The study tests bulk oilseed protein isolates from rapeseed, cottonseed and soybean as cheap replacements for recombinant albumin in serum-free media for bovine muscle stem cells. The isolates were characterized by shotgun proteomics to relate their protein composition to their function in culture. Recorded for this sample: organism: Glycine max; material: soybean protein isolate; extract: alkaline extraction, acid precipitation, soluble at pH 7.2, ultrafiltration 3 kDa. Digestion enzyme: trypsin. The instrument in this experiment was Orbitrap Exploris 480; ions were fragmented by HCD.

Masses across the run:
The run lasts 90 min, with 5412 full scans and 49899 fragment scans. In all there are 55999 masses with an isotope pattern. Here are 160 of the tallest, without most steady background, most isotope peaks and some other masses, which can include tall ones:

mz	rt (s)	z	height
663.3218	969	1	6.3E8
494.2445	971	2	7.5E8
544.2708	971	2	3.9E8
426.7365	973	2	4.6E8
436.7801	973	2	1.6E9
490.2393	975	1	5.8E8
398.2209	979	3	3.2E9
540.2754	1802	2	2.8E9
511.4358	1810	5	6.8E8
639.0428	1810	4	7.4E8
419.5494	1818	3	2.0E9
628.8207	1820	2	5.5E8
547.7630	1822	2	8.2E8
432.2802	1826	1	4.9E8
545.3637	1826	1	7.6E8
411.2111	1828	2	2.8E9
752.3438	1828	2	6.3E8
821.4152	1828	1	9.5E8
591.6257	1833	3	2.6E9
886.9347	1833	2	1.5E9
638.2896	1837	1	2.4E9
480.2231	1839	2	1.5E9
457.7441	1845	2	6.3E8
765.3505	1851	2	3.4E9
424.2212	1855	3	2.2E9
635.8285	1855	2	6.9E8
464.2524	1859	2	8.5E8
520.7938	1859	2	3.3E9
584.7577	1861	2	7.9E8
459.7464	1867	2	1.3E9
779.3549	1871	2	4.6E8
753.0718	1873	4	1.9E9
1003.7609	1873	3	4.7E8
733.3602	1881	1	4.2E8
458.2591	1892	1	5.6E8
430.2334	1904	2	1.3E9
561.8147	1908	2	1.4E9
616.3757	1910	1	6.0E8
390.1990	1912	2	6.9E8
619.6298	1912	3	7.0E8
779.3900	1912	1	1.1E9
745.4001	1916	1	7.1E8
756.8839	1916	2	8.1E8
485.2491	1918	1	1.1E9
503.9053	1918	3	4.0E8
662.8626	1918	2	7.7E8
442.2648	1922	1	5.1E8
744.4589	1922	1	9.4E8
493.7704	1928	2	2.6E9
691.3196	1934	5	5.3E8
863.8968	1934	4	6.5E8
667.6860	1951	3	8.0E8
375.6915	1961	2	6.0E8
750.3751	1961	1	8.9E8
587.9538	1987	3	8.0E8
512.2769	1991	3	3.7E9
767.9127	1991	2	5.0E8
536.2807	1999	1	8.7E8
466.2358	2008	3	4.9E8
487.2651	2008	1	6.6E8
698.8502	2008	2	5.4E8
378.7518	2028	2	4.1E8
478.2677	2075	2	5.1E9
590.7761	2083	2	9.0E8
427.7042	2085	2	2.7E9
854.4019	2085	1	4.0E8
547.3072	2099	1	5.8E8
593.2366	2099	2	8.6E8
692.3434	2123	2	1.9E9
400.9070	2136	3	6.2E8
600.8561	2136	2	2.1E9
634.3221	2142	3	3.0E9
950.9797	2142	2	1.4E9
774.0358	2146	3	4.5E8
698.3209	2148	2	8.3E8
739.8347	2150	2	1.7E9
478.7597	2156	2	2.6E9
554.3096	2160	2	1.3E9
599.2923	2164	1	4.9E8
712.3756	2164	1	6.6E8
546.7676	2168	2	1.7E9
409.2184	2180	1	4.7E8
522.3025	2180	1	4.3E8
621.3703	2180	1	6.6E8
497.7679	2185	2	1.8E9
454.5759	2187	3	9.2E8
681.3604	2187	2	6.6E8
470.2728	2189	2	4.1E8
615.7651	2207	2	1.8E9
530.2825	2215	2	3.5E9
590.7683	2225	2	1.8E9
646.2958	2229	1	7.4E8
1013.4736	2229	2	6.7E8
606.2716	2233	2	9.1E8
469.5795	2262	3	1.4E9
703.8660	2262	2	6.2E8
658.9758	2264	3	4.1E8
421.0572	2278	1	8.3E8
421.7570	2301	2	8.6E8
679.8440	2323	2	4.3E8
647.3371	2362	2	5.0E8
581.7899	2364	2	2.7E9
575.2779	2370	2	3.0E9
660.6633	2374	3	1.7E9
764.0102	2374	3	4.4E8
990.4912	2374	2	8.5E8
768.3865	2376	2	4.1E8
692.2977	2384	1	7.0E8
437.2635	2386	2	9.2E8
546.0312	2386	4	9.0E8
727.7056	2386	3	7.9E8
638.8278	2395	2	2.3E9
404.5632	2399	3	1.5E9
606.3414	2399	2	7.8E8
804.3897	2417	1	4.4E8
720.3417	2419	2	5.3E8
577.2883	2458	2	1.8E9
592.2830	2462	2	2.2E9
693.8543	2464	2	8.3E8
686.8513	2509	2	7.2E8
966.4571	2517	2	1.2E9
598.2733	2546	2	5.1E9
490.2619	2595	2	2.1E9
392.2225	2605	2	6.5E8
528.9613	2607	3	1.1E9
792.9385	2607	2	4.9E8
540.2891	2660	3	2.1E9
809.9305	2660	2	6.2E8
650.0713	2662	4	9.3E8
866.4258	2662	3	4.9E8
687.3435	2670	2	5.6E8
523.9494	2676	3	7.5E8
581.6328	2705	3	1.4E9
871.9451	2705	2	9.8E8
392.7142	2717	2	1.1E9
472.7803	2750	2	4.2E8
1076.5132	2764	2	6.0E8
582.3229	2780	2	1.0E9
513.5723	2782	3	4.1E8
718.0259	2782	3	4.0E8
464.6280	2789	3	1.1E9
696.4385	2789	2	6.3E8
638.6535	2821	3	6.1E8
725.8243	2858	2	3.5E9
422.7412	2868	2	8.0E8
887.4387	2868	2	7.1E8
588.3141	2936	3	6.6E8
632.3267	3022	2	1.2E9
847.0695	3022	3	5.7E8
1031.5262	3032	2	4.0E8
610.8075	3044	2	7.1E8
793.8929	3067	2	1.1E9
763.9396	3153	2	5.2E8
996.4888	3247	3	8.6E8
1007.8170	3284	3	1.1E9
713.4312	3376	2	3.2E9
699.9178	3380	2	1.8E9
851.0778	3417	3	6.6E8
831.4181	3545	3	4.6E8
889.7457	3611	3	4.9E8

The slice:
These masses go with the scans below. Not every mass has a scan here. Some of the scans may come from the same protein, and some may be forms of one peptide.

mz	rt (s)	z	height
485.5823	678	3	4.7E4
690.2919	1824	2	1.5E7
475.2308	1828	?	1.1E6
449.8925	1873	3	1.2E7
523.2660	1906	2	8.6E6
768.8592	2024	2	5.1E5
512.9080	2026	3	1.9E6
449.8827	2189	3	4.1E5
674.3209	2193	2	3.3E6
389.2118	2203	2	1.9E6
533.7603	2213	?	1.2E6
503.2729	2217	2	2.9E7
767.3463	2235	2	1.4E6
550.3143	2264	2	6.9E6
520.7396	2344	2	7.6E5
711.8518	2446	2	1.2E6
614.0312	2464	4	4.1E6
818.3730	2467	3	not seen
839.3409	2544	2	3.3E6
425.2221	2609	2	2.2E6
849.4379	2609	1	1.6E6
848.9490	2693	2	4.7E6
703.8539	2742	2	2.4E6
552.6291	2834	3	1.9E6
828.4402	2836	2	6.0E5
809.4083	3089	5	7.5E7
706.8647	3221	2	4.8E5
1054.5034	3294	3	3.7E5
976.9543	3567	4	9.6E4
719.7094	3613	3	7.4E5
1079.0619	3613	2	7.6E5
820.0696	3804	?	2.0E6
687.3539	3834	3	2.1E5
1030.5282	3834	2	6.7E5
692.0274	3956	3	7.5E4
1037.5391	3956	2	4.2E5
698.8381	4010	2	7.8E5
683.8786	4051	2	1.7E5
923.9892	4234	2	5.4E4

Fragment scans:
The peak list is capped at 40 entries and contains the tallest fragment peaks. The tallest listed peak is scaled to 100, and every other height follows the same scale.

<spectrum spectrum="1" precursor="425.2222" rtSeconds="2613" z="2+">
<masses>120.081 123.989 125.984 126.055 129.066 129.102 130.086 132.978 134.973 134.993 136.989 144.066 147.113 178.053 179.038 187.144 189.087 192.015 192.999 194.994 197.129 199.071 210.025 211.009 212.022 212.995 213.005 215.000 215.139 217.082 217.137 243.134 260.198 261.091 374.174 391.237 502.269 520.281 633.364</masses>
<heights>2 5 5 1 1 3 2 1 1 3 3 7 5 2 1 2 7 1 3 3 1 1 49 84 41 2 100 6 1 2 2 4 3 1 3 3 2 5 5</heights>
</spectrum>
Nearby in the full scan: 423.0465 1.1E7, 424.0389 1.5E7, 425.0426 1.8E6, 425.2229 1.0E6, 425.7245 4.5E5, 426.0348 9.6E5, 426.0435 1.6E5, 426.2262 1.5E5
Fragment annotation:
147.113	y1
260.198	y2
391.237	y3
520.281	y4
633.364	y5
217.082	b2
129.102	y1-H2O
130.086	y1-NH3
502.269	y4-H2O
199.071	b2-H2O
189.087	a2
Best hit: DTLEMIK - 85% or something unlisted - 15%
From: Seed maturation protein PM34 (PM34, A0A0R4J681)

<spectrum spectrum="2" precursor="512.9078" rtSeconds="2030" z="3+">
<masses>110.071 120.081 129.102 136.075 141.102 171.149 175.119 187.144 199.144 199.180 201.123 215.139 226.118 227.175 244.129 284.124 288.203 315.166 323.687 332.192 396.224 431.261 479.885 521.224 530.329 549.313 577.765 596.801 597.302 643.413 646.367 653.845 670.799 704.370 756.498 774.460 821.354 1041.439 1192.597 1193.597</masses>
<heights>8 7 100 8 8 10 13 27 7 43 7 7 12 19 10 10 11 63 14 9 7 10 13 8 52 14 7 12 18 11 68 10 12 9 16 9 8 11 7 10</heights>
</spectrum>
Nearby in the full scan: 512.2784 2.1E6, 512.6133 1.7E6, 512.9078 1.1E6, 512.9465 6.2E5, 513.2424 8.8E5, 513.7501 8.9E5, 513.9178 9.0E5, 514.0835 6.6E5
Fragment annotation:
175.119	y1
821.354	y6
1041.439	y8
521.224	y8^2+
577.765	y9^2+
670.799	y11^2+
479.885	y12^3+
136.075	imm Y
Best hit: VPADLGYDENC(+57.02)KR - 90%
From: a variant or close relative of Seed maturation protein PM34 (PM34, A0A0R4J681)

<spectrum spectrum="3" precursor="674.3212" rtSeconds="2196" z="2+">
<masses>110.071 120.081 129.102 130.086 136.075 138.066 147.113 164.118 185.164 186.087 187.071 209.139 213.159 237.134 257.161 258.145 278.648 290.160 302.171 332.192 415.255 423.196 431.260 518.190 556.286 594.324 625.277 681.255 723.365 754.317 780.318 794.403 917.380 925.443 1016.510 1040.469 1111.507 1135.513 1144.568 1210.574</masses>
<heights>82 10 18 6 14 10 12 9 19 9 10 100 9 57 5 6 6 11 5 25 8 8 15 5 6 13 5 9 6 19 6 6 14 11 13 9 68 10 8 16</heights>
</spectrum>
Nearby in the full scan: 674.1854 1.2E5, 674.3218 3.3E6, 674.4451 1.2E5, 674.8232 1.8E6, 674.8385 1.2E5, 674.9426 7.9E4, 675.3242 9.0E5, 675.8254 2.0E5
Fragment annotation:
147.113	y1
332.192	y3
431.260	y4
594.324	y5
723.365	y6
794.403	y7
925.443	y8
1040.469	y9
1111.507	y10
1210.574	y11
237.134	b2
423.196	b4
625.277	b6
754.317	b7
917.380	b8
129.102	y1-H2O
130.086	y1-NH3
257.161	y2-H2O
258.145	y2-NH3
290.160	b3-H2O
209.139	a2
186.087	int(GQ)
187.071	int(AD)
110.071	imm H
136.075	imm Y
Best hit: HVADMAEYVGQK - 99%
From: Oleosin (GLYMA_05G004300, A0A0R0JP17)

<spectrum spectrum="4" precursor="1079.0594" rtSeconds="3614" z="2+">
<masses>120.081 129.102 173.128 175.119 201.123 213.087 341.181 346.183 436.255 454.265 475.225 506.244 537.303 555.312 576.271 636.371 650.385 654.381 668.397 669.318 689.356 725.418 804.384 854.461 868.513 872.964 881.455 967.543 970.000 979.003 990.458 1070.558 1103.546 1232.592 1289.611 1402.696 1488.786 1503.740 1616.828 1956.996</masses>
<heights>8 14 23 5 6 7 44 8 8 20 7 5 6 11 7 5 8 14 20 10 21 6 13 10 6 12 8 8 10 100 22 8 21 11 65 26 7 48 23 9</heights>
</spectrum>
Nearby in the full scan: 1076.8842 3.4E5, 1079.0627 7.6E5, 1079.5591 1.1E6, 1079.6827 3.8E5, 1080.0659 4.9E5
Fragment annotation:
175.119	y1
346.183	y3
475.225	y4
576.271	y5
689.356	y6
804.384	y7
990.458	y8
1103.546	y9
1232.592	y10
1289.611	y11
1402.696	y12
1503.740	y13
1616.828	y14
872.964	y15^2+
1956.996	y17
979.003	y17^2+
201.123	b2
654.381	b6
868.513	b8
970.000	y17-H2O^2+
636.371	b6-H2O
454.265	b9-H2O^2+
173.128	a2
1070.558	precursor-NH3^2+
213.087	int(PD)
341.181	int(PDK)
555.312	int(PDKLT)
668.397	int(PDKLTL)
Best hit: TVPDKLTLGELWDLTEGNR - 99%
From: Ca+2-binding EF hand protein (GmPM13, O23959)

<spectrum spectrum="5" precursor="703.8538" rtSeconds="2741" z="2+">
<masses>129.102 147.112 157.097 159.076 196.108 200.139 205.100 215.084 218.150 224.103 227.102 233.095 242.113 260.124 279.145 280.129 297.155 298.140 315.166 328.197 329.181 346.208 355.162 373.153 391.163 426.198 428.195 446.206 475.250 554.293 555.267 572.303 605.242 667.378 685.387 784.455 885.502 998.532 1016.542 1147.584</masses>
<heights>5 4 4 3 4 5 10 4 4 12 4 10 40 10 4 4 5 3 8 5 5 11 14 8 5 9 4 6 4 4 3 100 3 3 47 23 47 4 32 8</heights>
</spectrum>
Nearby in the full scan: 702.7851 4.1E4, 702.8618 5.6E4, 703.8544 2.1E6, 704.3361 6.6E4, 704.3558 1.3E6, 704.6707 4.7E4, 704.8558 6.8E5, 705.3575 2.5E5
Fragment annotation:
147.112	y1
218.150	y2
346.208	y3
475.250	y4
572.303	y5
685.387	y6
784.455	y7
885.502	y8
1016.542	y9
1147.584	y10
159.076	b2
260.124	b3
391.163	b4
129.102	y1-H2O
200.139	y2-H2O
328.197	y3-H2O
329.181	y3-NH3
554.293	y5-H2O
667.378	y6-H2O
998.532	y9-H2O
242.113	b3-H2O
373.153	b4-H2O
605.242	b6-H2O
205.100	int(TM-CO)
215.084	int(TM-H2O)
227.102	int(PE)
233.095	int(TM)
355.162	int(PEQ)
426.198	int(PEQA)
Best hit: GTTMMTVLPEQAK - 99%
From: Oleosin (GLYMA_05G004300, A0A0R0JP17)

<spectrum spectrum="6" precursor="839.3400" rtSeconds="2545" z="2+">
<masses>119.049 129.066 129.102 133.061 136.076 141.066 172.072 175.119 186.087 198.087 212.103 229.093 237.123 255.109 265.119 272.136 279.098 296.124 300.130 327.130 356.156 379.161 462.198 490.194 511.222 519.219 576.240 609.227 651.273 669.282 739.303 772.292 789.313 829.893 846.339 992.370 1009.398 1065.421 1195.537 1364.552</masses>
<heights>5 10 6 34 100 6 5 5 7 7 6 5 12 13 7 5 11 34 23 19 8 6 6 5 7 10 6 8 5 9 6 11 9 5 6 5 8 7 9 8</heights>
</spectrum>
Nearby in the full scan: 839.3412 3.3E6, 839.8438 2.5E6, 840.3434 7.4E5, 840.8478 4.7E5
Fragment annotation:
133.061	y1
296.124	y2
669.282	y7
129.066	b2
186.087	b3
300.130	b4
511.222	b6
789.313	b8
846.339	b9
1009.398	b10
279.098	y2-NH3
379.161	y3-H2O
651.273	y7-H2O
609.227	b7-NH3
772.292	b8-NH3
992.370	b10-NH3
1364.552	b15-H2O
272.136	a4
172.072	int(GN)
212.103	int(NP)
229.093	int(GGN)
237.123	int(TY-CO)
265.119	int(TY)
327.130	int(PND)
490.194	int(PNDY)
136.076	imm Y
Best hit: AGGNPNDYGYGTGGTYN - 99%
From: Late embryosis abundant group 4 protein PM9 (gGmpm9, Q01527)

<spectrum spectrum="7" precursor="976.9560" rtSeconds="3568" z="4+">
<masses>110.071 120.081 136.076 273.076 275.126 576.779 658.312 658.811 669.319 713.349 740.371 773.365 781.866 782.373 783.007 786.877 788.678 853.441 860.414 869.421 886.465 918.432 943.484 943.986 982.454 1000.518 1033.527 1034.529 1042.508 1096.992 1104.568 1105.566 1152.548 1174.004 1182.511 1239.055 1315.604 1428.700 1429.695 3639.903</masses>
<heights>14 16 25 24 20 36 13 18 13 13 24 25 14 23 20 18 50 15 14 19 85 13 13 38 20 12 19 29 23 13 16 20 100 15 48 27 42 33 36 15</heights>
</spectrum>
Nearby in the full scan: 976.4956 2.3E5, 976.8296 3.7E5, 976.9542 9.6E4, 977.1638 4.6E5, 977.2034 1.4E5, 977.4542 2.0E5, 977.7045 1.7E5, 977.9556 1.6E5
Fragment annotation:
740.371	y6
869.421	y7
1152.548	y9
576.779	y9^2+
1315.604	y10
658.312	y10^2+
1428.700	y11
275.126	b2
713.349	b12^2+
786.877	b13^2+
860.414	b14^2+
1096.992	b18^2+
1182.511	b20^2+
788.678	b20^3+
1239.055	b21^2+
918.432	b23^3+
669.319	b11-NH3^2+
1174.004	b20-NH3^2+
110.071	imm H
120.081	imm F
136.076	imm Y
658.811	y10^2+ M+1
1429.695	y11 M+1
Best hit: HHNLSVLQQHC(+57.02)AFFDQDDNGIIYPWETYMGLR - 90%
From: Ca+2-binding EF hand protein (GmPM13, O23959)

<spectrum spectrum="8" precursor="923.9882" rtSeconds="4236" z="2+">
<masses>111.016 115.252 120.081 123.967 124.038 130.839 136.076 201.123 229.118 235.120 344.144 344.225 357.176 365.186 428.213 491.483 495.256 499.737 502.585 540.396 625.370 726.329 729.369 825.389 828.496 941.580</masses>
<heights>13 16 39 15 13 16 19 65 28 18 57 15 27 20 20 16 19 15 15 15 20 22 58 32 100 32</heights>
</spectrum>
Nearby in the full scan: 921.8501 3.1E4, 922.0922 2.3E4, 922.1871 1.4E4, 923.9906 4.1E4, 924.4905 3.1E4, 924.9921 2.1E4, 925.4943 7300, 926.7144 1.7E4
Fragment annotation:
828.496	y8
941.580	y9
229.118	b2
357.176	b3
428.213	b4
201.123	a2
625.370	int(PLGPFL)
120.081	imm F
136.076	imm Y
Best hit: DIQAWEYIPLGPFLGK - 90%
From: Fumarylacetoacetase (LOC100817986, I1KZY9)

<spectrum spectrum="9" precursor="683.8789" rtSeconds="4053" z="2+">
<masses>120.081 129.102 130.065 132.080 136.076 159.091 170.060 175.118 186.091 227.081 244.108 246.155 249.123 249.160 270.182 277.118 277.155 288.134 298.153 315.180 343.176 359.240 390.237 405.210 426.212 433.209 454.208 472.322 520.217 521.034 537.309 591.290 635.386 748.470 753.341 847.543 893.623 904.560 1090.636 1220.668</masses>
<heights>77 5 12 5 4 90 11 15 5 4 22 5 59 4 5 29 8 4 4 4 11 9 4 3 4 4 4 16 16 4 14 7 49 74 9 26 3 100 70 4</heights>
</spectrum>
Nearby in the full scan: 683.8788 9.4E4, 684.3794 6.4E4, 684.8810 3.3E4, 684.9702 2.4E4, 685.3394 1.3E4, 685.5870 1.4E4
Fragment annotation:
175.118	y1
246.155	y2
359.240	y3
472.322	y4
635.386	y5
748.470	y6
847.543	y7
904.560	y8
1090.636	y9
277.118	b2
520.217	b4
537.309	y9-NH3^2+
249.123	a2
244.108	int(WG)
249.160	int(LY-CO)
270.182	int(GVL)
277.155	int(LY)
343.176	int(WGV)
390.237	int(LYI)
120.081	imm F
136.076	imm Y
159.091	imm W
Best hit: FEWGVLYILAR - 99%
From: Ca+2-binding EF hand protein (GmPM13, O23959)

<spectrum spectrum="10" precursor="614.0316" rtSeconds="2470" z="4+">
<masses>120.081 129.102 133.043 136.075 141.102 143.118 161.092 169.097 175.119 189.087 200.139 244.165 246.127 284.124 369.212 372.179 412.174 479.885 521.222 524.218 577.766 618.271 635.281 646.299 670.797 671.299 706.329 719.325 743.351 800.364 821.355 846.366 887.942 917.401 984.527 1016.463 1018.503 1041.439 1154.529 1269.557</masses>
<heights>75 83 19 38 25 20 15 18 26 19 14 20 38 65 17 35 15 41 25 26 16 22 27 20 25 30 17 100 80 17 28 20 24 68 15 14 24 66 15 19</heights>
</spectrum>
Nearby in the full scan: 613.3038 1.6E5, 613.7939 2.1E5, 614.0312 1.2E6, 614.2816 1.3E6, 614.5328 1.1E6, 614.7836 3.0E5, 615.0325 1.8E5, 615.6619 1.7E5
Compared with scan 2, the neutral mass is about 916.40 Da heavier. Shared peaks include that scan's y1, y6, y8, y8^2+, y9^2+, y11^2+ and y12^3+.
Fragment annotation:
175.119	y1
706.329	y5
821.355	y6
1041.439	y8
521.222	y8^2+
1154.529	y9
577.766	y9^2+
1269.557	y10
635.281	y10^2+
670.797	y11^2+
719.325	y12^2+
479.885	y12^3+
189.087	b2
618.271	b6
846.366	b8
917.401	b9
1016.463	b10
161.092	a2
141.102	int(PA-CO)
169.097	int(PA)
200.139	int(AK)
284.124	int(PAD)
133.043	imm C(cam)
136.075	imm Y
671.299	y11^2+ M+1
Best hit: TSDAKDPMAVPADLGYDENC(+57.02)KR - 99%
From: a variant or close relative of Seed maturation protein PM34 (PM34, A0A0R4J681)

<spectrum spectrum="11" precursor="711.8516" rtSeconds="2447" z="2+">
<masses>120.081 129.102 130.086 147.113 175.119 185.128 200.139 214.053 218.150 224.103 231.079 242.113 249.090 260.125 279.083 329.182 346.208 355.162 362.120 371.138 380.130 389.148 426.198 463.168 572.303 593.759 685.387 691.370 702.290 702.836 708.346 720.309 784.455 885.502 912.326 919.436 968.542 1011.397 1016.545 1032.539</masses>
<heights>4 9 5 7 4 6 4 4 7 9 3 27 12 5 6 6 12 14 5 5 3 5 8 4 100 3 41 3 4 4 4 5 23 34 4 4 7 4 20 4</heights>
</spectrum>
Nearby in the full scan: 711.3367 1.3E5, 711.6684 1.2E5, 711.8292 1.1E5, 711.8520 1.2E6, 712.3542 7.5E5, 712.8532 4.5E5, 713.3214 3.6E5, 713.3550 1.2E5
Against scan 5, the neutral mass is about 16.00 Da heavier. Recurring here: that scan's y1, y2, y3, y5, y6, y7, y8 and y9.
Fragment annotation:
147.113	y1
218.150	y2
346.208	y3
572.303	y5
685.387	y6
784.455	y7
885.502	y8
1016.545	y9
260.125	b3
129.102	y1-H2O
130.086	y1-NH3
200.139	y2-H2O
329.182	y3-NH3
242.113	b3-H2O
389.148	b4-H2O
720.309	b7-H2O
231.079	int(TM(+15.99)-H2O)
249.090	int(TM(+15.99))
279.083	int(M(+15.99)M)
355.162	int(PEQ)
362.120	int(TM(+15.99)M-H2O)
380.130	int(TM(+15.99)M)
426.198	int(PEQA)
Best hit: GTTM(+15.99)MTVLPEQAK - 95%
From: Oleosin (GLYMA_05G004300, A0A0R0JP17)

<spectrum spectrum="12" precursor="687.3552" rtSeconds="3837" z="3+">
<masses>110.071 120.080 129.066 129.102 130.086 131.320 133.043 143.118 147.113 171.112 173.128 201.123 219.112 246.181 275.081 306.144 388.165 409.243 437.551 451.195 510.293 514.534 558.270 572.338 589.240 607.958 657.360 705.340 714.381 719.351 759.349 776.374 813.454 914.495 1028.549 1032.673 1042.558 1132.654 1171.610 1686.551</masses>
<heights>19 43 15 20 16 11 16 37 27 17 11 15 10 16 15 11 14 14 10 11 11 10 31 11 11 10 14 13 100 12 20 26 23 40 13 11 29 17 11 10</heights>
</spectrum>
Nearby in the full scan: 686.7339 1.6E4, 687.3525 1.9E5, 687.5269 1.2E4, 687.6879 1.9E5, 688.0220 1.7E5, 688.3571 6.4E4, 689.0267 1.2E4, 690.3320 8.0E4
Fragment annotation:
147.113	y1
246.181	y2
409.243	y3
510.293	y4
657.360	y5
714.381	y6
813.454	y7
914.495	y8
1042.558	y10
171.112	b2
558.270	b5
705.340	b6
776.374	b7
129.102	y1-H2O
130.086	y1-NH3
759.349	b7-NH3
143.118	a2
129.066	int(GA)
173.128	int(TV-CO)
201.123	int(TV)
219.112	int(FA)
275.081	int(C(+57.02)N)
306.144	int(GFT)
388.165	int(C(+57.02)NL)
120.080	imm F
133.043	imm C(cam)
Best hit: AVC(+57.02)NLFALEGATVGFTYVK - 99%
From: a variant or close relative of Seed maturation protein PM34 (PM34, A0A0R4J681)

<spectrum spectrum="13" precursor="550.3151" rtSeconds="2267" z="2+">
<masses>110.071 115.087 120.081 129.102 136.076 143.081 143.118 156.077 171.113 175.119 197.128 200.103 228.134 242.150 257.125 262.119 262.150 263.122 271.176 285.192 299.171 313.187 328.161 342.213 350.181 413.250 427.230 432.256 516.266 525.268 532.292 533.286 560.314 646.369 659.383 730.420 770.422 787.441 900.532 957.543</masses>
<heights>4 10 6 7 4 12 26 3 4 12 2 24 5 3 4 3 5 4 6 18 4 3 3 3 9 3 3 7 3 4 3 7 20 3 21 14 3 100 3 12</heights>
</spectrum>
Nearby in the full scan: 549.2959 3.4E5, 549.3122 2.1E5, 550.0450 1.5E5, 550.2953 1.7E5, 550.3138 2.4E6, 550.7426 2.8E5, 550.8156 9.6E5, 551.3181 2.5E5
Fragment annotation:
175.119	y1
262.150	y2
432.256	y4
560.314	y5
659.383	y6
730.420	y7
787.441	y8
900.532	y9
957.543	y10
143.081	b2
200.103	b3
313.187	b4
115.087	a2
285.192	a4
143.118	int(GI-CO)
171.113	int(GI)
228.134	int(VQ)
242.150	int(AGI)
299.171	int(AVQ)
Best hit: AAGIGAVQAVSR - 99%
From: Uncharacterized protein (LOC100305849, C6SWV4)

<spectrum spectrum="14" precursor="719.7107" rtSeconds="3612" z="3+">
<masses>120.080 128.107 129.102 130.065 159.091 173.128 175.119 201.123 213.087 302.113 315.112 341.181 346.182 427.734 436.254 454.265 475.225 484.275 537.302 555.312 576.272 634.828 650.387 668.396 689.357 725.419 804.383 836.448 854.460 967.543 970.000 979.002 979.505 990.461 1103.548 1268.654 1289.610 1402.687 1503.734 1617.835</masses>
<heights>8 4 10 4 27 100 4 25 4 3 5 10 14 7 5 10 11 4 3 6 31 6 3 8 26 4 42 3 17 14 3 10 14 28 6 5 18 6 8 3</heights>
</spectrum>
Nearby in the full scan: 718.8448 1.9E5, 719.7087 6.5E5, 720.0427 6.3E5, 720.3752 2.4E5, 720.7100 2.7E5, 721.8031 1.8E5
The same neutral mass as scan 4, at another charge and at about the same time. Recurring here: scan 4's y6, y7, y8, y9, y11, y12, y13 and y17^2+.
Fragment annotation:
175.119	y1
346.182	y3
475.225	y4
576.272	y5
689.357	y6
804.383	y7
990.461	y8
1103.548	y9
1289.610	y11
1402.687	y12
1503.734	y13
979.002	y17^2+
201.123	b2
970.000	y17-H2O^2+
454.265	b9-H2O^2+
173.128	a2
213.087	int(PD)
302.113	int(WD)
341.181	int(PDK)
555.312	int(PDKLT)
668.396	int(PDKLTL)
159.091	imm W
979.505	y17^2+ M+1
Best hit: TVPDKLTLGELWDLTEGNR - 99%
From: Ca+2-binding EF hand protein (GmPM13, O23959)

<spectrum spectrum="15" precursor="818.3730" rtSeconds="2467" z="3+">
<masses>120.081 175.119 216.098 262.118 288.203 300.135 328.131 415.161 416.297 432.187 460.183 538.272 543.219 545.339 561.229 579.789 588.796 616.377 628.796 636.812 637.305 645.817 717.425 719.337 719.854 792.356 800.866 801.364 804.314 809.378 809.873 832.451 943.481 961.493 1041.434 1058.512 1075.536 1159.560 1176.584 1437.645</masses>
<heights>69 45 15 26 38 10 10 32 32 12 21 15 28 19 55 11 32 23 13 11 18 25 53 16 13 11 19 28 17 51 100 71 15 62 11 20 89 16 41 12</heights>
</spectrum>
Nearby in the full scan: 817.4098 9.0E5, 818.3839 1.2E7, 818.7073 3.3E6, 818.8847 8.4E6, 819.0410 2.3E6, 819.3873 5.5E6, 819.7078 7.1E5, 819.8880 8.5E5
The same neutral mass as scan 10, at another charge and at about the same time. The peaks in common include scan 10's y1, y8 and y12^2+.
Fragment annotation:
175.119	y1
1041.434	y8
1437.645	y12
719.337	y12^2+
Best hit: TSDAKDPMAVPADLGYDENC(+57.02)KR - 60% or something unlisted - 40%
From: a variant or close relative of Seed maturation protein PM34 (PM34, A0A0R4J681), if the peptide is right

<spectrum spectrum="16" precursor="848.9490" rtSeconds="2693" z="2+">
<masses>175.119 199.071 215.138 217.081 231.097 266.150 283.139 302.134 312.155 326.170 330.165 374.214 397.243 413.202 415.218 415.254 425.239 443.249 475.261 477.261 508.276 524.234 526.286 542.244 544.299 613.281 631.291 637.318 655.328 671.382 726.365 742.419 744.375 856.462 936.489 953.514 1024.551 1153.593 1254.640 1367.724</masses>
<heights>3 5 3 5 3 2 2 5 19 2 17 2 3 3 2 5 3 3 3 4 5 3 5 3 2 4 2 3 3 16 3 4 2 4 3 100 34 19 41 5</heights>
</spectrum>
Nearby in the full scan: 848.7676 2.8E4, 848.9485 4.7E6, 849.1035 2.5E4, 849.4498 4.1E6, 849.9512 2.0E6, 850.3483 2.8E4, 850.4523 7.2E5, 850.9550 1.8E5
Fragment annotation:
175.119	y1
374.214	y3
475.261	y4
671.382	y6
742.419	y7
856.462	y8
953.514	y9
477.261	y9^2+
1024.551	y10
1153.593	y11
1254.640	y12
1367.724	y13
217.081	b2
330.165	b3
443.249	b4
544.299	b5
744.375	b7
936.489	y9-NH3
199.071	b2-H2O
312.155	b3-H2O
425.239	b4-H2O
526.286	b5-H2O
655.328	b6-H2O
726.365	b7-H2O
415.254	a4
215.138	int(IT)
231.097	int(TE)
283.139	int(APN)
302.134	int(TEA)
415.218	int(ITEA)
Best hit: ESLITEAPNAPVTAQR - 99%
From: Ca+2-binding EF hand protein (GmPM13, O23959)

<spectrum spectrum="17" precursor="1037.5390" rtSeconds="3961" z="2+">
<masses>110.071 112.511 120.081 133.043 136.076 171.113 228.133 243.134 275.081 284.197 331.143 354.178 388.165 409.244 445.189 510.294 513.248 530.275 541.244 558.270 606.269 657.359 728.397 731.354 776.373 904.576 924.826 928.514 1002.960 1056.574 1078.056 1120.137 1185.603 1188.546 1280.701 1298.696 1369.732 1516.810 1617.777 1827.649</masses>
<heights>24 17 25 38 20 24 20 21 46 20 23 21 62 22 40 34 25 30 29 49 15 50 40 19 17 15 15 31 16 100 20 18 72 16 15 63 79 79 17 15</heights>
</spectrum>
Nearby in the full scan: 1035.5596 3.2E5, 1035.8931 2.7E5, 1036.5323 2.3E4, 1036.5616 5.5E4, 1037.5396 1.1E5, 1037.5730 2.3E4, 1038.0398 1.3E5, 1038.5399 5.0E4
Fragment annotation:
409.244	y3
510.294	y4
657.359	y5
728.397	y6
928.514	y8
1056.574	y10
1185.603	y11
1298.696	y12
1369.732	y13
1516.810	y14
171.113	b2
331.143	b3
445.189	b4
558.270	b5
776.373	b7
1280.701	y12-H2O
541.244	b5-NH3
530.275	a5
228.133	int(NL)
243.134	int(LE)
275.081	int(C(+57.02)N)
388.165	int(C(+57.02)NL)
120.081	imm F
133.043	imm C(cam)
136.076	imm Y
Best hit: AVC(+57.02)NLFALEGATVAFTYVK - 99%
From: Seed maturation protein PM34 (PM34, A0A0R4J681)

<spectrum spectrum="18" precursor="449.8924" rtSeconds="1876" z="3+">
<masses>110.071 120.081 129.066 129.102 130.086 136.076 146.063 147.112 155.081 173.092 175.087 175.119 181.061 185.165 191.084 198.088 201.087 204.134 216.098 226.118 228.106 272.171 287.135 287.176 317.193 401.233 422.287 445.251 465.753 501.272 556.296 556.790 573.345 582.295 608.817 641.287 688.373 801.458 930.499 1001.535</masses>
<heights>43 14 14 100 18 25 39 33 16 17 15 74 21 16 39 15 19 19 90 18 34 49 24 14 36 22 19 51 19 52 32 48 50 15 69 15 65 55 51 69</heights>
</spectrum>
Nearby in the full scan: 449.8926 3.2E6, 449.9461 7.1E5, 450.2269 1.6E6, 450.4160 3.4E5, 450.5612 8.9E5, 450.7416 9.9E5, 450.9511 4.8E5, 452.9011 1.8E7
Fragment annotation:
175.119	y1
317.193	y3
445.251	y4
573.345	y5
287.176	y5^2+
688.373	y6
801.458	y7
401.233	y7^2+
930.499	y8
465.753	y8^2+
1001.535	y9
501.272	y9^2+
608.817	y11^2+
556.296	y10-H2O^2+
556.790	y10-NH3^2+
191.084	a2
173.092	int(AE-CO)
198.088	int(SQ-H2O)
201.087	int(AE)
216.098	int(SQ)
287.135	int(SQA)
Best hit: MSQAELDKQAAR - 99%
From: Late embryosis abundant group 4 protein PM9 (gGmpm9, Q01527)

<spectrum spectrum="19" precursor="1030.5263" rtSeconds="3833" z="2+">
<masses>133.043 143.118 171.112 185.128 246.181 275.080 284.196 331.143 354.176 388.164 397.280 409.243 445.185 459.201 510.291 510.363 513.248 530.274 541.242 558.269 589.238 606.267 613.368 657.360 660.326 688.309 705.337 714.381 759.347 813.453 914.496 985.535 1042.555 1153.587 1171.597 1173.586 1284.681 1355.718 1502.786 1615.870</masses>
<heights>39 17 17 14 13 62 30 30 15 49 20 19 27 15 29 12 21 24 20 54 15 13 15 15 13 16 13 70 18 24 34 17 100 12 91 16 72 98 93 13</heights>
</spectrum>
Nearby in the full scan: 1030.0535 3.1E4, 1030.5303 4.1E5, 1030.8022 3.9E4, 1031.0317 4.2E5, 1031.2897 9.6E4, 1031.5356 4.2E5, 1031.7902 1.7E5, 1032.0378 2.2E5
Same neutral mass as scan 12, at another charge and at about the same time. Shared peaks include scan 12's y2, y3, y4, y5, y6, y7, y8 and y10.
Fragment annotation:
246.181	y2
409.243	y3
510.291	y4
657.360	y5
714.381	y6
813.453	y7
914.496	y8
985.535	y9
1042.555	y10
1171.597	y11
1284.681	y12
1355.718	y13
1502.786	y14
1615.870	y15
171.112	b2
331.143	b3
445.185	b4
558.269	b5
705.337	b6
1153.587	y11-H2O
541.242	b5-NH3
688.309	b6-NH3
759.347	b7-NH3
143.118	a2
530.274	a5
185.128	int(AL)
275.080	int(C(+57.02)N)
388.164	int(C(+57.02)NL)
133.043	imm C(cam)
Best hit: AVC(+57.02)NLFALEGATVGFTYVK - 99%
From: a variant or close relative of Seed maturation protein PM34 (PM34, A0A0R4J681)

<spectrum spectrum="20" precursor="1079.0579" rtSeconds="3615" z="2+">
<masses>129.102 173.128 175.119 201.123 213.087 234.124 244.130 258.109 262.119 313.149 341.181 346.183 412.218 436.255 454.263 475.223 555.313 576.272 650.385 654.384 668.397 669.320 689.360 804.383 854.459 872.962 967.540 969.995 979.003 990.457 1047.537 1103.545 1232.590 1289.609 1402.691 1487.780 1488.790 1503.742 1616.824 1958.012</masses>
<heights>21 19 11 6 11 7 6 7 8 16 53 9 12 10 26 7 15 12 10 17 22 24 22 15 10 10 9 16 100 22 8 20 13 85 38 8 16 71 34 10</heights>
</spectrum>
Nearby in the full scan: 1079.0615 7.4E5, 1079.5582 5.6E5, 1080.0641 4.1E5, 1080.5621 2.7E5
The same precursor as scan 4 and at about the same time. Recurring here: scan 4's y9, y10, y11, y12, y13, y14, y15^2+ and y17^2+.
Fragment annotation:
175.119	y1
346.183	y3
475.223	y4
576.272	y5
689.360	y6
804.383	y7
990.457	y8
1103.545	y9
1232.590	y10
1289.609	y11
1402.691	y12
1503.742	y13
1616.824	y14
872.962	y15^2+
979.003	y17^2+
201.123	b2
654.384	b6
969.995	y17-H2O^2+
454.263	b9-H2O^2+
173.128	a2
213.087	int(PD)
244.130	int(DK)
341.181	int(PDK)
555.313	int(PDKLT)
668.397	int(PDKLTL)
Best hit: TVPDKLTLGELWDLTEGNR - 99%
From: Ca+2-binding EF hand protein (GmPM13, O23959)

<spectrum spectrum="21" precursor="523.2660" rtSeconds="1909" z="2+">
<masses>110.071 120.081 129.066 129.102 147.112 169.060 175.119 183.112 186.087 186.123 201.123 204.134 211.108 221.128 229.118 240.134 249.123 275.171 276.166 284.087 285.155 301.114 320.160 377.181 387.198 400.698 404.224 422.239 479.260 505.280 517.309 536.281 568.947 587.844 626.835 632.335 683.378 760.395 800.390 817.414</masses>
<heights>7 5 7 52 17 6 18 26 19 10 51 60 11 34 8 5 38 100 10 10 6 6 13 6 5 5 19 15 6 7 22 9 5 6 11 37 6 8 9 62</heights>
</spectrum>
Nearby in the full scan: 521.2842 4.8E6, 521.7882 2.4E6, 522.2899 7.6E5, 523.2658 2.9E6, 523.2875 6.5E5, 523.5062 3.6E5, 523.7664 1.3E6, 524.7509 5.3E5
Fragment annotation:
175.119	y1
276.166	y2
404.224	y3
517.309	y4
632.335	y5
760.395	y6
817.414	y7
229.118	b2
387.198	y3-NH3
800.390	y7-NH3
400.698	y7-NH3^2+
211.108	b2-H2O
201.123	a2
285.155	int(VGQ)
301.114	int(GQD)
Best hit: EVGQDIQTR - 99%
From: Oleosin (GLYMA_05G004300, A0A0R0JP17)

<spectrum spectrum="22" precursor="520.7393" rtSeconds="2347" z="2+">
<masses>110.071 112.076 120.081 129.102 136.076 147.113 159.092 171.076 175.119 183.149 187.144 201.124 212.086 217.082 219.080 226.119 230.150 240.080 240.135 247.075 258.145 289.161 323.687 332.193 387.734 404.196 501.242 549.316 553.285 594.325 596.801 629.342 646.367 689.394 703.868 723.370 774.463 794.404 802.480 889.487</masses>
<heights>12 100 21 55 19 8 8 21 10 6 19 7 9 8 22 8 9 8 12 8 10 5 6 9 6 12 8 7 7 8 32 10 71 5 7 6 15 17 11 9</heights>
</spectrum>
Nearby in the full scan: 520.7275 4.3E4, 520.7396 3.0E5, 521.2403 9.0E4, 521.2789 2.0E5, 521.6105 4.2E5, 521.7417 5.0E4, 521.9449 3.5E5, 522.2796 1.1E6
Relative to scan 3, this peptide measures about 307.16 Da lighter. Recurring here: scan 3's y1, y3, y5, y6 and y7.
Fragment annotation:
147.113	y1
332.193	y3
594.325	y5
723.370	y6
794.404	y7
247.075	b2
129.102	y1-H2O
258.145	y2-NH3
219.080	a2
136.076	imm Y
Best hit: DMAEYVGQK - 90%
From: Oleosin (GLYMA_05G004300, A0A0R0JP17)

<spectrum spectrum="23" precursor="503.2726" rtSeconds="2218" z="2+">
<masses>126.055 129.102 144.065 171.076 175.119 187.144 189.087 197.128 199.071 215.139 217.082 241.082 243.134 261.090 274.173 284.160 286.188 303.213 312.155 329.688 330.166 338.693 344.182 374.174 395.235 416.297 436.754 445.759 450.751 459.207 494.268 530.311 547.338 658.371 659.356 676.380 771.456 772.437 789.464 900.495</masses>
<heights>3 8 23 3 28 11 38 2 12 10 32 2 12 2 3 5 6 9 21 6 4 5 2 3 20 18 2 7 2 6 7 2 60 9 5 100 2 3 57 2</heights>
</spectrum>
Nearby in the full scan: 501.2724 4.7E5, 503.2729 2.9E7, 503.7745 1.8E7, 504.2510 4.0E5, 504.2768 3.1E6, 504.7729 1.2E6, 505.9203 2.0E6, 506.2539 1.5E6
Against scan 1, the neutral mass is about 156.10 Da heavier. Recurring here: scan 1's b2. Moved by the same mass: that scan's y1 to 303.213 (y2 here), y2 to 416.297 (y3 here), y3 to 547.338 (y4 here), y4 to 676.380 (y5 here), y5 to 789.464 (y6 here).
Fragment annotation:
175.119	y1
303.213	y2
416.297	y3
547.338	y4
274.173	y4^2+
676.380	y5
338.693	y5^2+
789.464	y6
395.235	y6^2+
445.759	y7^2+
217.082	b2
330.166	b3
459.207	b4
286.188	y2-NH3
530.311	y4-NH3
658.371	y5-H2O
659.356	y5-NH3
329.688	y5-H2O^2+
771.456	y6-H2O
772.437	y6-NH3
436.754	y7-H2O^2+
199.071	b2-H2O
312.155	b3-H2O
189.087	a2
494.268	precursor-H2O^2+
187.144	int(TL-CO)
197.128	int(TL-H2O)
215.139	int(TL)
243.134	int(LE)
261.090	int(EM)
344.182	int(TLE)
374.174	int(LEM)
Best hit: DTLEMIKR - 99%
From: Seed maturation protein PM34 (PM34, A0A0R4J681)

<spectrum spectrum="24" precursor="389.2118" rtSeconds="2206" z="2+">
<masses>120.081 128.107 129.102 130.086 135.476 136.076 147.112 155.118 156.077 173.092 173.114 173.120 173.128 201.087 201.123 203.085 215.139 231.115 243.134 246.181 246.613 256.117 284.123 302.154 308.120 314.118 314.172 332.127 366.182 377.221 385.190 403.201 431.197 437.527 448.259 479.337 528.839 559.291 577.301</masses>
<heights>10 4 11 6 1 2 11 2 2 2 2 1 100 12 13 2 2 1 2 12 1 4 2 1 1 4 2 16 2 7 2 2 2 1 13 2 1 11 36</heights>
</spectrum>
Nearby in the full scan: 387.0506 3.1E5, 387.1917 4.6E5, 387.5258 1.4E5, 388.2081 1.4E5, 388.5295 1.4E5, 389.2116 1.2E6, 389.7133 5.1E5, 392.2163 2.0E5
Fragment annotation:
147.112	y1
246.181	y2
377.221	y3
448.259	y4
577.301	y5
201.123	b2
129.102	y1-H2O
130.086	y1-NH3
559.291	y5-H2O
173.128	a2
173.092	int(EA-CO)
201.087	int(EA)
203.085	int(AM)
215.139	int(LE-CO)
231.115	int(MV)
243.134	int(LE)
302.154	int(AMV)
314.118	int(EAM-H2O)
314.172	int(LEA)
332.127	int(EAM)
431.197	int(EAMV)
Best hit: SLEAMVK - 55% or SLEMAVK - 45%
From: Uncharacterized protein (LOC100305849, C6SWV4), if the peptide is right

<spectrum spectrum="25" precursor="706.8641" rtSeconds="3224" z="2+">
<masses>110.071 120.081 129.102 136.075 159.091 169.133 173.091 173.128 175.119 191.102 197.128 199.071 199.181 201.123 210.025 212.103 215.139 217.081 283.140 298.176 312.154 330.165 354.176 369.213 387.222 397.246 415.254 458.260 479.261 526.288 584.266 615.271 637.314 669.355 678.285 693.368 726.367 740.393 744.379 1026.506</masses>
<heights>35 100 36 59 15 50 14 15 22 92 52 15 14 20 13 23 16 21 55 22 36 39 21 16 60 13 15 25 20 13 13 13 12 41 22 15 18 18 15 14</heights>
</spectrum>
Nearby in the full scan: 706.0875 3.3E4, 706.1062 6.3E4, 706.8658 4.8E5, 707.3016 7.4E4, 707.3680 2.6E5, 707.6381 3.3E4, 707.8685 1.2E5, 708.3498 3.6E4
Compared with scan 16, this peptide measures about 284.17 Da lighter. The peaks in common include that scan's b2, b3 and b7. Shifted by that mass: scan 16's y6 to 387.222 (y4 here), y7 to 458.260 (y5 here), y9 to 669.355 (y7 here), y10 to 740.393 (y8 here).
Fragment annotation:
191.102	y2
387.222	y4
458.260	y5
669.355	y7
740.393	y8
217.081	b2
330.165	b3
744.379	b7
1026.506	b10
173.091	y2-H2O
369.213	y4-H2O
199.071	b2-H2O
312.154	b3-H2O
526.288	b5-H2O
726.367	b7-H2O
283.140	int(APN)
298.176	int(PVT)
354.176	int(APNA)
415.254	int(SLIT)
479.261	int(PNAPV)
Best hit: ESLITEAPNAPVTA - 99%
From: Ca+2-binding EF hand protein (GmPM13, O23959)

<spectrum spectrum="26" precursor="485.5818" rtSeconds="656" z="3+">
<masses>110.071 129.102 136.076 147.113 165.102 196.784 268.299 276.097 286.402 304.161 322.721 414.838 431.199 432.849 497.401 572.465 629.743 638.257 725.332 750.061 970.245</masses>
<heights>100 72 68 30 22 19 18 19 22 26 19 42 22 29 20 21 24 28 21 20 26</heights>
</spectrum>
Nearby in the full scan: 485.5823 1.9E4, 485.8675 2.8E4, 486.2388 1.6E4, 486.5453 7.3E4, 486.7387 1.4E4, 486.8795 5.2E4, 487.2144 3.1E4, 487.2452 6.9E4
Fragment annotation: nothing assigned
Best hit: not identified

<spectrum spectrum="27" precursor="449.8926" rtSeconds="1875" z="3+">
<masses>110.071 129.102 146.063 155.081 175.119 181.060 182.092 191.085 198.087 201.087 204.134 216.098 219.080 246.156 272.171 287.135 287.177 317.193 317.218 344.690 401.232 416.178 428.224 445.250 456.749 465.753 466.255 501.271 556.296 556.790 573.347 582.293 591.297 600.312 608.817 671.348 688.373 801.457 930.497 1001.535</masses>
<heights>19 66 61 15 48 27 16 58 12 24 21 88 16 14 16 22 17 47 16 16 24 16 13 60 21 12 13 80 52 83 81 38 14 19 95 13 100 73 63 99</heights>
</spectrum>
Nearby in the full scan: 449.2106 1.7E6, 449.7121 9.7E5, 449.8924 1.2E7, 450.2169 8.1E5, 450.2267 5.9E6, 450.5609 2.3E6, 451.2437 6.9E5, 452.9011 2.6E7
Same precursor as scan 18 and at about the same time. Recurring here: scan 18's y6, y7, y7^2+, y8, y8^2+, y9, y9^2+ and y11^2+.
Fragment annotation:
175.119	y1
246.156	y2
317.193	y3
445.250	y4
573.347	y5
287.177	y5^2+
688.373	y6
344.690	y6^2+
801.457	y7
401.232	y7^2+
930.497	y8
465.753	y8^2+
1001.535	y9
501.271	y9^2+
608.817	y11^2+
219.080	b2
428.224	y4-NH3
671.348	y6-NH3
456.749	y8-H2O^2+
556.296	y10-H2O^2+
556.790	y10-NH3^2+
191.085	a2
198.087	int(SQ-H2O)
201.087	int(AE)
216.098	int(SQ)
287.135	int(SQA)
416.178	int(SQAE)
466.255	y8^2+ M+1
Best hit: MSQAELDKQAAR - 99%
From: Late embryosis abundant group 4 protein PM9 (gGmpm9, Q01527)

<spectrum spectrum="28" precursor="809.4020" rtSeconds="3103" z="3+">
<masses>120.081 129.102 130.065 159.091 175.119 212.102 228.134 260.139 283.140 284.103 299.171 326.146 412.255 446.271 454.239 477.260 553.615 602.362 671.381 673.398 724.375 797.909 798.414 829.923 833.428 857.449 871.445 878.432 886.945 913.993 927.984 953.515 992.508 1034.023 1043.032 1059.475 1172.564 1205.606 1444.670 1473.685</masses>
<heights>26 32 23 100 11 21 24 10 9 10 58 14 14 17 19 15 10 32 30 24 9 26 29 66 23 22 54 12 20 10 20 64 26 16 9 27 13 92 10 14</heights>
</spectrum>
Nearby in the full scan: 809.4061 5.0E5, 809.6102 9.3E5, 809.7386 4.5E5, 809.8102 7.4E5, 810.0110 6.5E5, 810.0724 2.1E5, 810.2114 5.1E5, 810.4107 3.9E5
Against scan 16, this peptide measures about 729.30 Da heavier. Shared peaks include that scan's y1, y6, y9 and y9^2+. Shifted by that mass: that scan's b3 to 1059.475 (b9 here), b4 to 1172.564 (b10 here), b7 to 1473.685 (b13 here).
Fragment annotation:
175.119	y1
671.381	y6
953.515	y9
477.260	y9^2+
1059.475	b9
1172.564	b10
1473.685	b13
Best hit: (+42.01)-AAEMERESLITEAPNAPVTAQR - 60% or something unlisted - 40%
From: Ca+2-binding EF hand protein (GmPM13, O23959), if the peptide is right
Probable second peptide in the scan: LNALKPDNRIESEGGFIETWNPNNKPFQC(+57.02)AGVALSR (5+), giving b2 228.134, b3 299.171, b4 412.255, y4 446.271, y6 602.362, y7 673.398, y8 833.428, y11 1205.606

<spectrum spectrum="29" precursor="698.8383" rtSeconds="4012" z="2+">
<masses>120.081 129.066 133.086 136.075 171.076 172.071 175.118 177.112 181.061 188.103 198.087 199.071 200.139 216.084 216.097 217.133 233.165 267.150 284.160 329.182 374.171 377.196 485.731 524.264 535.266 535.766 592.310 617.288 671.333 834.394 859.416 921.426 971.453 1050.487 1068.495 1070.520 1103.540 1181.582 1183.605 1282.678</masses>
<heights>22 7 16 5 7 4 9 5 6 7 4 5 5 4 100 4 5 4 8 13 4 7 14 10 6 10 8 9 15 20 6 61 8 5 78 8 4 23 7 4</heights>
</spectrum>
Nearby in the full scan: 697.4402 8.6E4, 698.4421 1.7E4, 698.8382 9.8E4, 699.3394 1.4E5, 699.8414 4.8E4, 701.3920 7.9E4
Fragment annotation:
175.118	y1
377.196	y3
524.264	y4
671.333	y5
834.394	y6
921.426	y7
1068.495	y8
1181.582	y9
216.097	b2
329.182	b3
1050.487	y8-H2O
198.087	b2-H2O
199.071	b2-NH3
188.103	a2
120.081	imm F
136.075	imm Y
Best hit: TNIFSYFFMAR - 99%
From: Seed maturation protein PM34 (PM34, A0A0R4J681)

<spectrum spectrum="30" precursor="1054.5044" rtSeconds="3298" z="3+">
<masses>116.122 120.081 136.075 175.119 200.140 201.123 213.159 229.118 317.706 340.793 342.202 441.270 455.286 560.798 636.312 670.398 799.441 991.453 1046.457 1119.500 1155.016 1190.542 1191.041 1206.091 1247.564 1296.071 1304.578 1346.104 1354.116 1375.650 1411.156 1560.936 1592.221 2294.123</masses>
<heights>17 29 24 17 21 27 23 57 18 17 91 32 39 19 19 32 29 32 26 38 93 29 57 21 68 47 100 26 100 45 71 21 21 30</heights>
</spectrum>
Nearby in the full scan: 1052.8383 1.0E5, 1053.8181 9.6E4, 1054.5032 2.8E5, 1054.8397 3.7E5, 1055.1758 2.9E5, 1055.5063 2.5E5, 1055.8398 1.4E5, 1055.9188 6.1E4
Fragment annotation:
175.119	y1
670.398	y5
799.441	y6
636.312	y10^2+
1119.500	y18^2+
1155.016	y19^2+
1190.542	y20^2+
1247.564	y21^2+
1304.578	y22^2+
1354.116	y23^2+
229.118	b2
342.202	b3
455.286	b4
1046.457	y17-NH3^2+
1296.071	y22-NH3^2+
201.123	a2
213.159	int(LV)
441.270	int(DILV)
136.075	imm Y
1191.041	y20^2+ M+1
Best hit: IDILVNNAAEQYEC(+57.02)GTVEDIDEPRLER - 90%
From: Seed maturation protein PM34 (PM34, A0A0R4J681)

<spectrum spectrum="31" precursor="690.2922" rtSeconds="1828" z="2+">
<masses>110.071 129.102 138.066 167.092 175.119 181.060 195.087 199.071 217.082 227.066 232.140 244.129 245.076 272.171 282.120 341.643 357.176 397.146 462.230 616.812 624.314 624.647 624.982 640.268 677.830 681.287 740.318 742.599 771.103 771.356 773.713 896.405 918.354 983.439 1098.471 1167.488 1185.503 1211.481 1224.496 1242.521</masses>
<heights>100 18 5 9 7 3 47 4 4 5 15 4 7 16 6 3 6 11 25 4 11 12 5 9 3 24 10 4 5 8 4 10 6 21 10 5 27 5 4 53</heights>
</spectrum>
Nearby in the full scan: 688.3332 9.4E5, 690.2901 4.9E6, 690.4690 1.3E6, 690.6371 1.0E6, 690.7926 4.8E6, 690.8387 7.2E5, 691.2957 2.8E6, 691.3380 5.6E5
Fragment annotation:
175.119	y1
232.140	y2
462.230	y4
740.318	y6
896.405	y8
983.439	y9
1098.471	y10
1185.503	y11
1242.521	y12
195.087	b2
282.120	b3
397.146	b4
640.268	b7
918.354	b9
1167.488	y11-H2O
167.092	a2
681.287	precursor-H2O^2+
199.071	int(DT-H2O)
217.082	int(DT)
244.129	int(SGV)
110.071	imm H
Best hit: HGSDSGVYDTEGR - 99%
From: Ca+2-binding EF hand protein (GmPM13, O23959)

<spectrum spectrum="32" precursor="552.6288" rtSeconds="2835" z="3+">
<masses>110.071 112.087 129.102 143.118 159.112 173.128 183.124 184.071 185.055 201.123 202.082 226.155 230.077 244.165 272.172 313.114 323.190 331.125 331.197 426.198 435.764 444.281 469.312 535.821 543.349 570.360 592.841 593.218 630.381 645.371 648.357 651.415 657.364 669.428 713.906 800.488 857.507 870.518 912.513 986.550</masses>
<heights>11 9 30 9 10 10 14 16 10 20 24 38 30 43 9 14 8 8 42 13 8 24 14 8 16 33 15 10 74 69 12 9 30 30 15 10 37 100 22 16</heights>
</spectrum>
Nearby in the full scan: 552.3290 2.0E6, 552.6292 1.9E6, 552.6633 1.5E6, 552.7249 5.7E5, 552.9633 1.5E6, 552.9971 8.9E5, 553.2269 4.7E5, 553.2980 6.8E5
Fragment annotation:
272.172	y2
645.371	y5
323.190	y5^2+
870.518	y7
435.764	y7^2+
535.821	y9^2+
592.841	y10^2+
657.364	y11^2+
713.906	y12^2+
230.077	b2
648.357	y11-H2O^2+
202.082	a2
313.114	int(ENS-H2O)
331.125	int(ENS)
112.087	imm R-NH3
Best hit: NDLENSLPKPYLPR - 99%
From: Ca+2-binding EF hand protein (GmPM13, O23959)
Probable second peptide in the scan: KQIVTVEGGLSVISPK (3+), giving y2 244.165, y3 331.197, y4 444.281, b4 469.312, y5 543.349, b5 570.360, y6 630.381, b6 669.428, y8 800.488, y9 857.507, b9 912.513, y10 986.550

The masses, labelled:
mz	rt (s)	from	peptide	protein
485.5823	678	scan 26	unknown	-
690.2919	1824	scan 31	HGSDSGVYDTEGR	GmPM13
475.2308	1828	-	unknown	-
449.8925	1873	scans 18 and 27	MSQAELDKQAAR	gGmpm9
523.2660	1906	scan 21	EVGQDIQTR	Oleosin (A0A0R0JP17)
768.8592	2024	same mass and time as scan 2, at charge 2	VPADLGYDENC(+57.02)KR	a variant or close relative of PM34
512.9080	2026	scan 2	VPADLGYDENC(+57.02)KR	a variant or close relative of PM34
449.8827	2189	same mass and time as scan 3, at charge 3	HVADMAEYVGQK	Oleosin (A0A0R0JP17)
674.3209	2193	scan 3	HVADMAEYVGQK	Oleosin (A0A0R0JP17)
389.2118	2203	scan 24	SLEAMVK (uncertain)	Uncharacterized protein (C6SWV4), if the peptide is right
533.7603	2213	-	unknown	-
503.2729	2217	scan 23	DTLEMIKR	PM34
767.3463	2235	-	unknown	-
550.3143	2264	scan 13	AAGIGAVQAVSR	Uncharacterized protein (C6SWV4)
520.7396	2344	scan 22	DMAEYVGQK	Oleosin (A0A0R0JP17)
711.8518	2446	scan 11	GTTM(+15.99)MTVLPEQAK	Oleosin (A0A0R0JP17)
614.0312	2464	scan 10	TSDAKDPMAVPADLGYDENC(+57.02)KR	a variant or close relative of PM34
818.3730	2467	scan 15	TSDAKDPMAVPADLGYDENC(+57.02)KR (uncertain)	a variant or close relative of PM34, if the peptide is right
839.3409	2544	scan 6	AGGNPNDYGYGTGGTYN	gGmpm9
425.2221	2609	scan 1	DTLEMIK	PM34
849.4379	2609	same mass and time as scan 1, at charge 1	DTLEMIK	PM34
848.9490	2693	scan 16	ESLITEAPNAPVTAQR	GmPM13
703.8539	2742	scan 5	GTTMMTVLPEQAK	Oleosin (A0A0R0JP17)
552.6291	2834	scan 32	NDLENSLPKPYLPR	GmPM13
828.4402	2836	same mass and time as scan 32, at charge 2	NDLENSLPKPYLPR	GmPM13
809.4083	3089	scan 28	(+42.01)-AAEMERESLITEAPNAPVTAQR (uncertain)	GmPM13, if the peptide is right
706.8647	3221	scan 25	ESLITEAPNAPVTA	GmPM13
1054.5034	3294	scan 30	IDILVNNAAEQYEC(+57.02)GTVEDIDEPRLER	PM34
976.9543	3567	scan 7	HHNLSVLQQHC(+57.02)AFFDQDDNGIIYPWETYMGLR	GmPM13
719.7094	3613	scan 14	TVPDKLTLGELWDLTEGNR	GmPM13
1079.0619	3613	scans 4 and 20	TVPDKLTLGELWDLTEGNR	GmPM13
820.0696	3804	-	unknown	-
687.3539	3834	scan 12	AVC(+57.02)NLFALEGATVGFTYVK	a variant or close relative of PM34
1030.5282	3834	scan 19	AVC(+57.02)NLFALEGATVGFTYVK	a variant or close relative of PM34
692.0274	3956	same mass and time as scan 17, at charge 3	AVC(+57.02)NLFALEGATVAFTYVK	PM34
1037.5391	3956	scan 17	AVC(+57.02)NLFALEGATVAFTYVK	PM34
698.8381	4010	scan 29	TNIFSYFFMAR	PM34
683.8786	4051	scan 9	FEWGVLYILAR	GmPM13
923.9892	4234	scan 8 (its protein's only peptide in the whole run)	DIQAWEYIPLGPFLGK	Fumarylacetoacetase (I1KZY9) (rests on one peptide)

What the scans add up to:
- Scans 1, 2, 10, 12, 17, 19, 23, 29 and 30: 8 peptides of Seed maturation protein PM34 (PM34, A0A0R4J681) or of its close relatives. Scan 15 may belong here too.
- Scans 3, 5, 11, 21 and 22: 4 peptides of Oleosin (GLYMA_05G004300, A0A0R0JP17). These scans cover residues 149-161, 163-174 and 177-185 of its 198 residues.
- Scans 4, 7, 9, 14, 16, 20, 25, 31 and 32: 7 peptides of Ca+2-binding EF hand protein (GmPM13, O23959). These scans cover residues 8-23, 27-40, 58-89, 135-147, 163-181 and 194-204 of its 239 residues. Scan 28 may belong here too.
- Scans 6, 18 and 27: 2 peptides of Late embryosis abundant group 4 protein PM9 (gGmpm9, Q01527). These scans cover residues 59-70 and 136-152 of its 152 residues.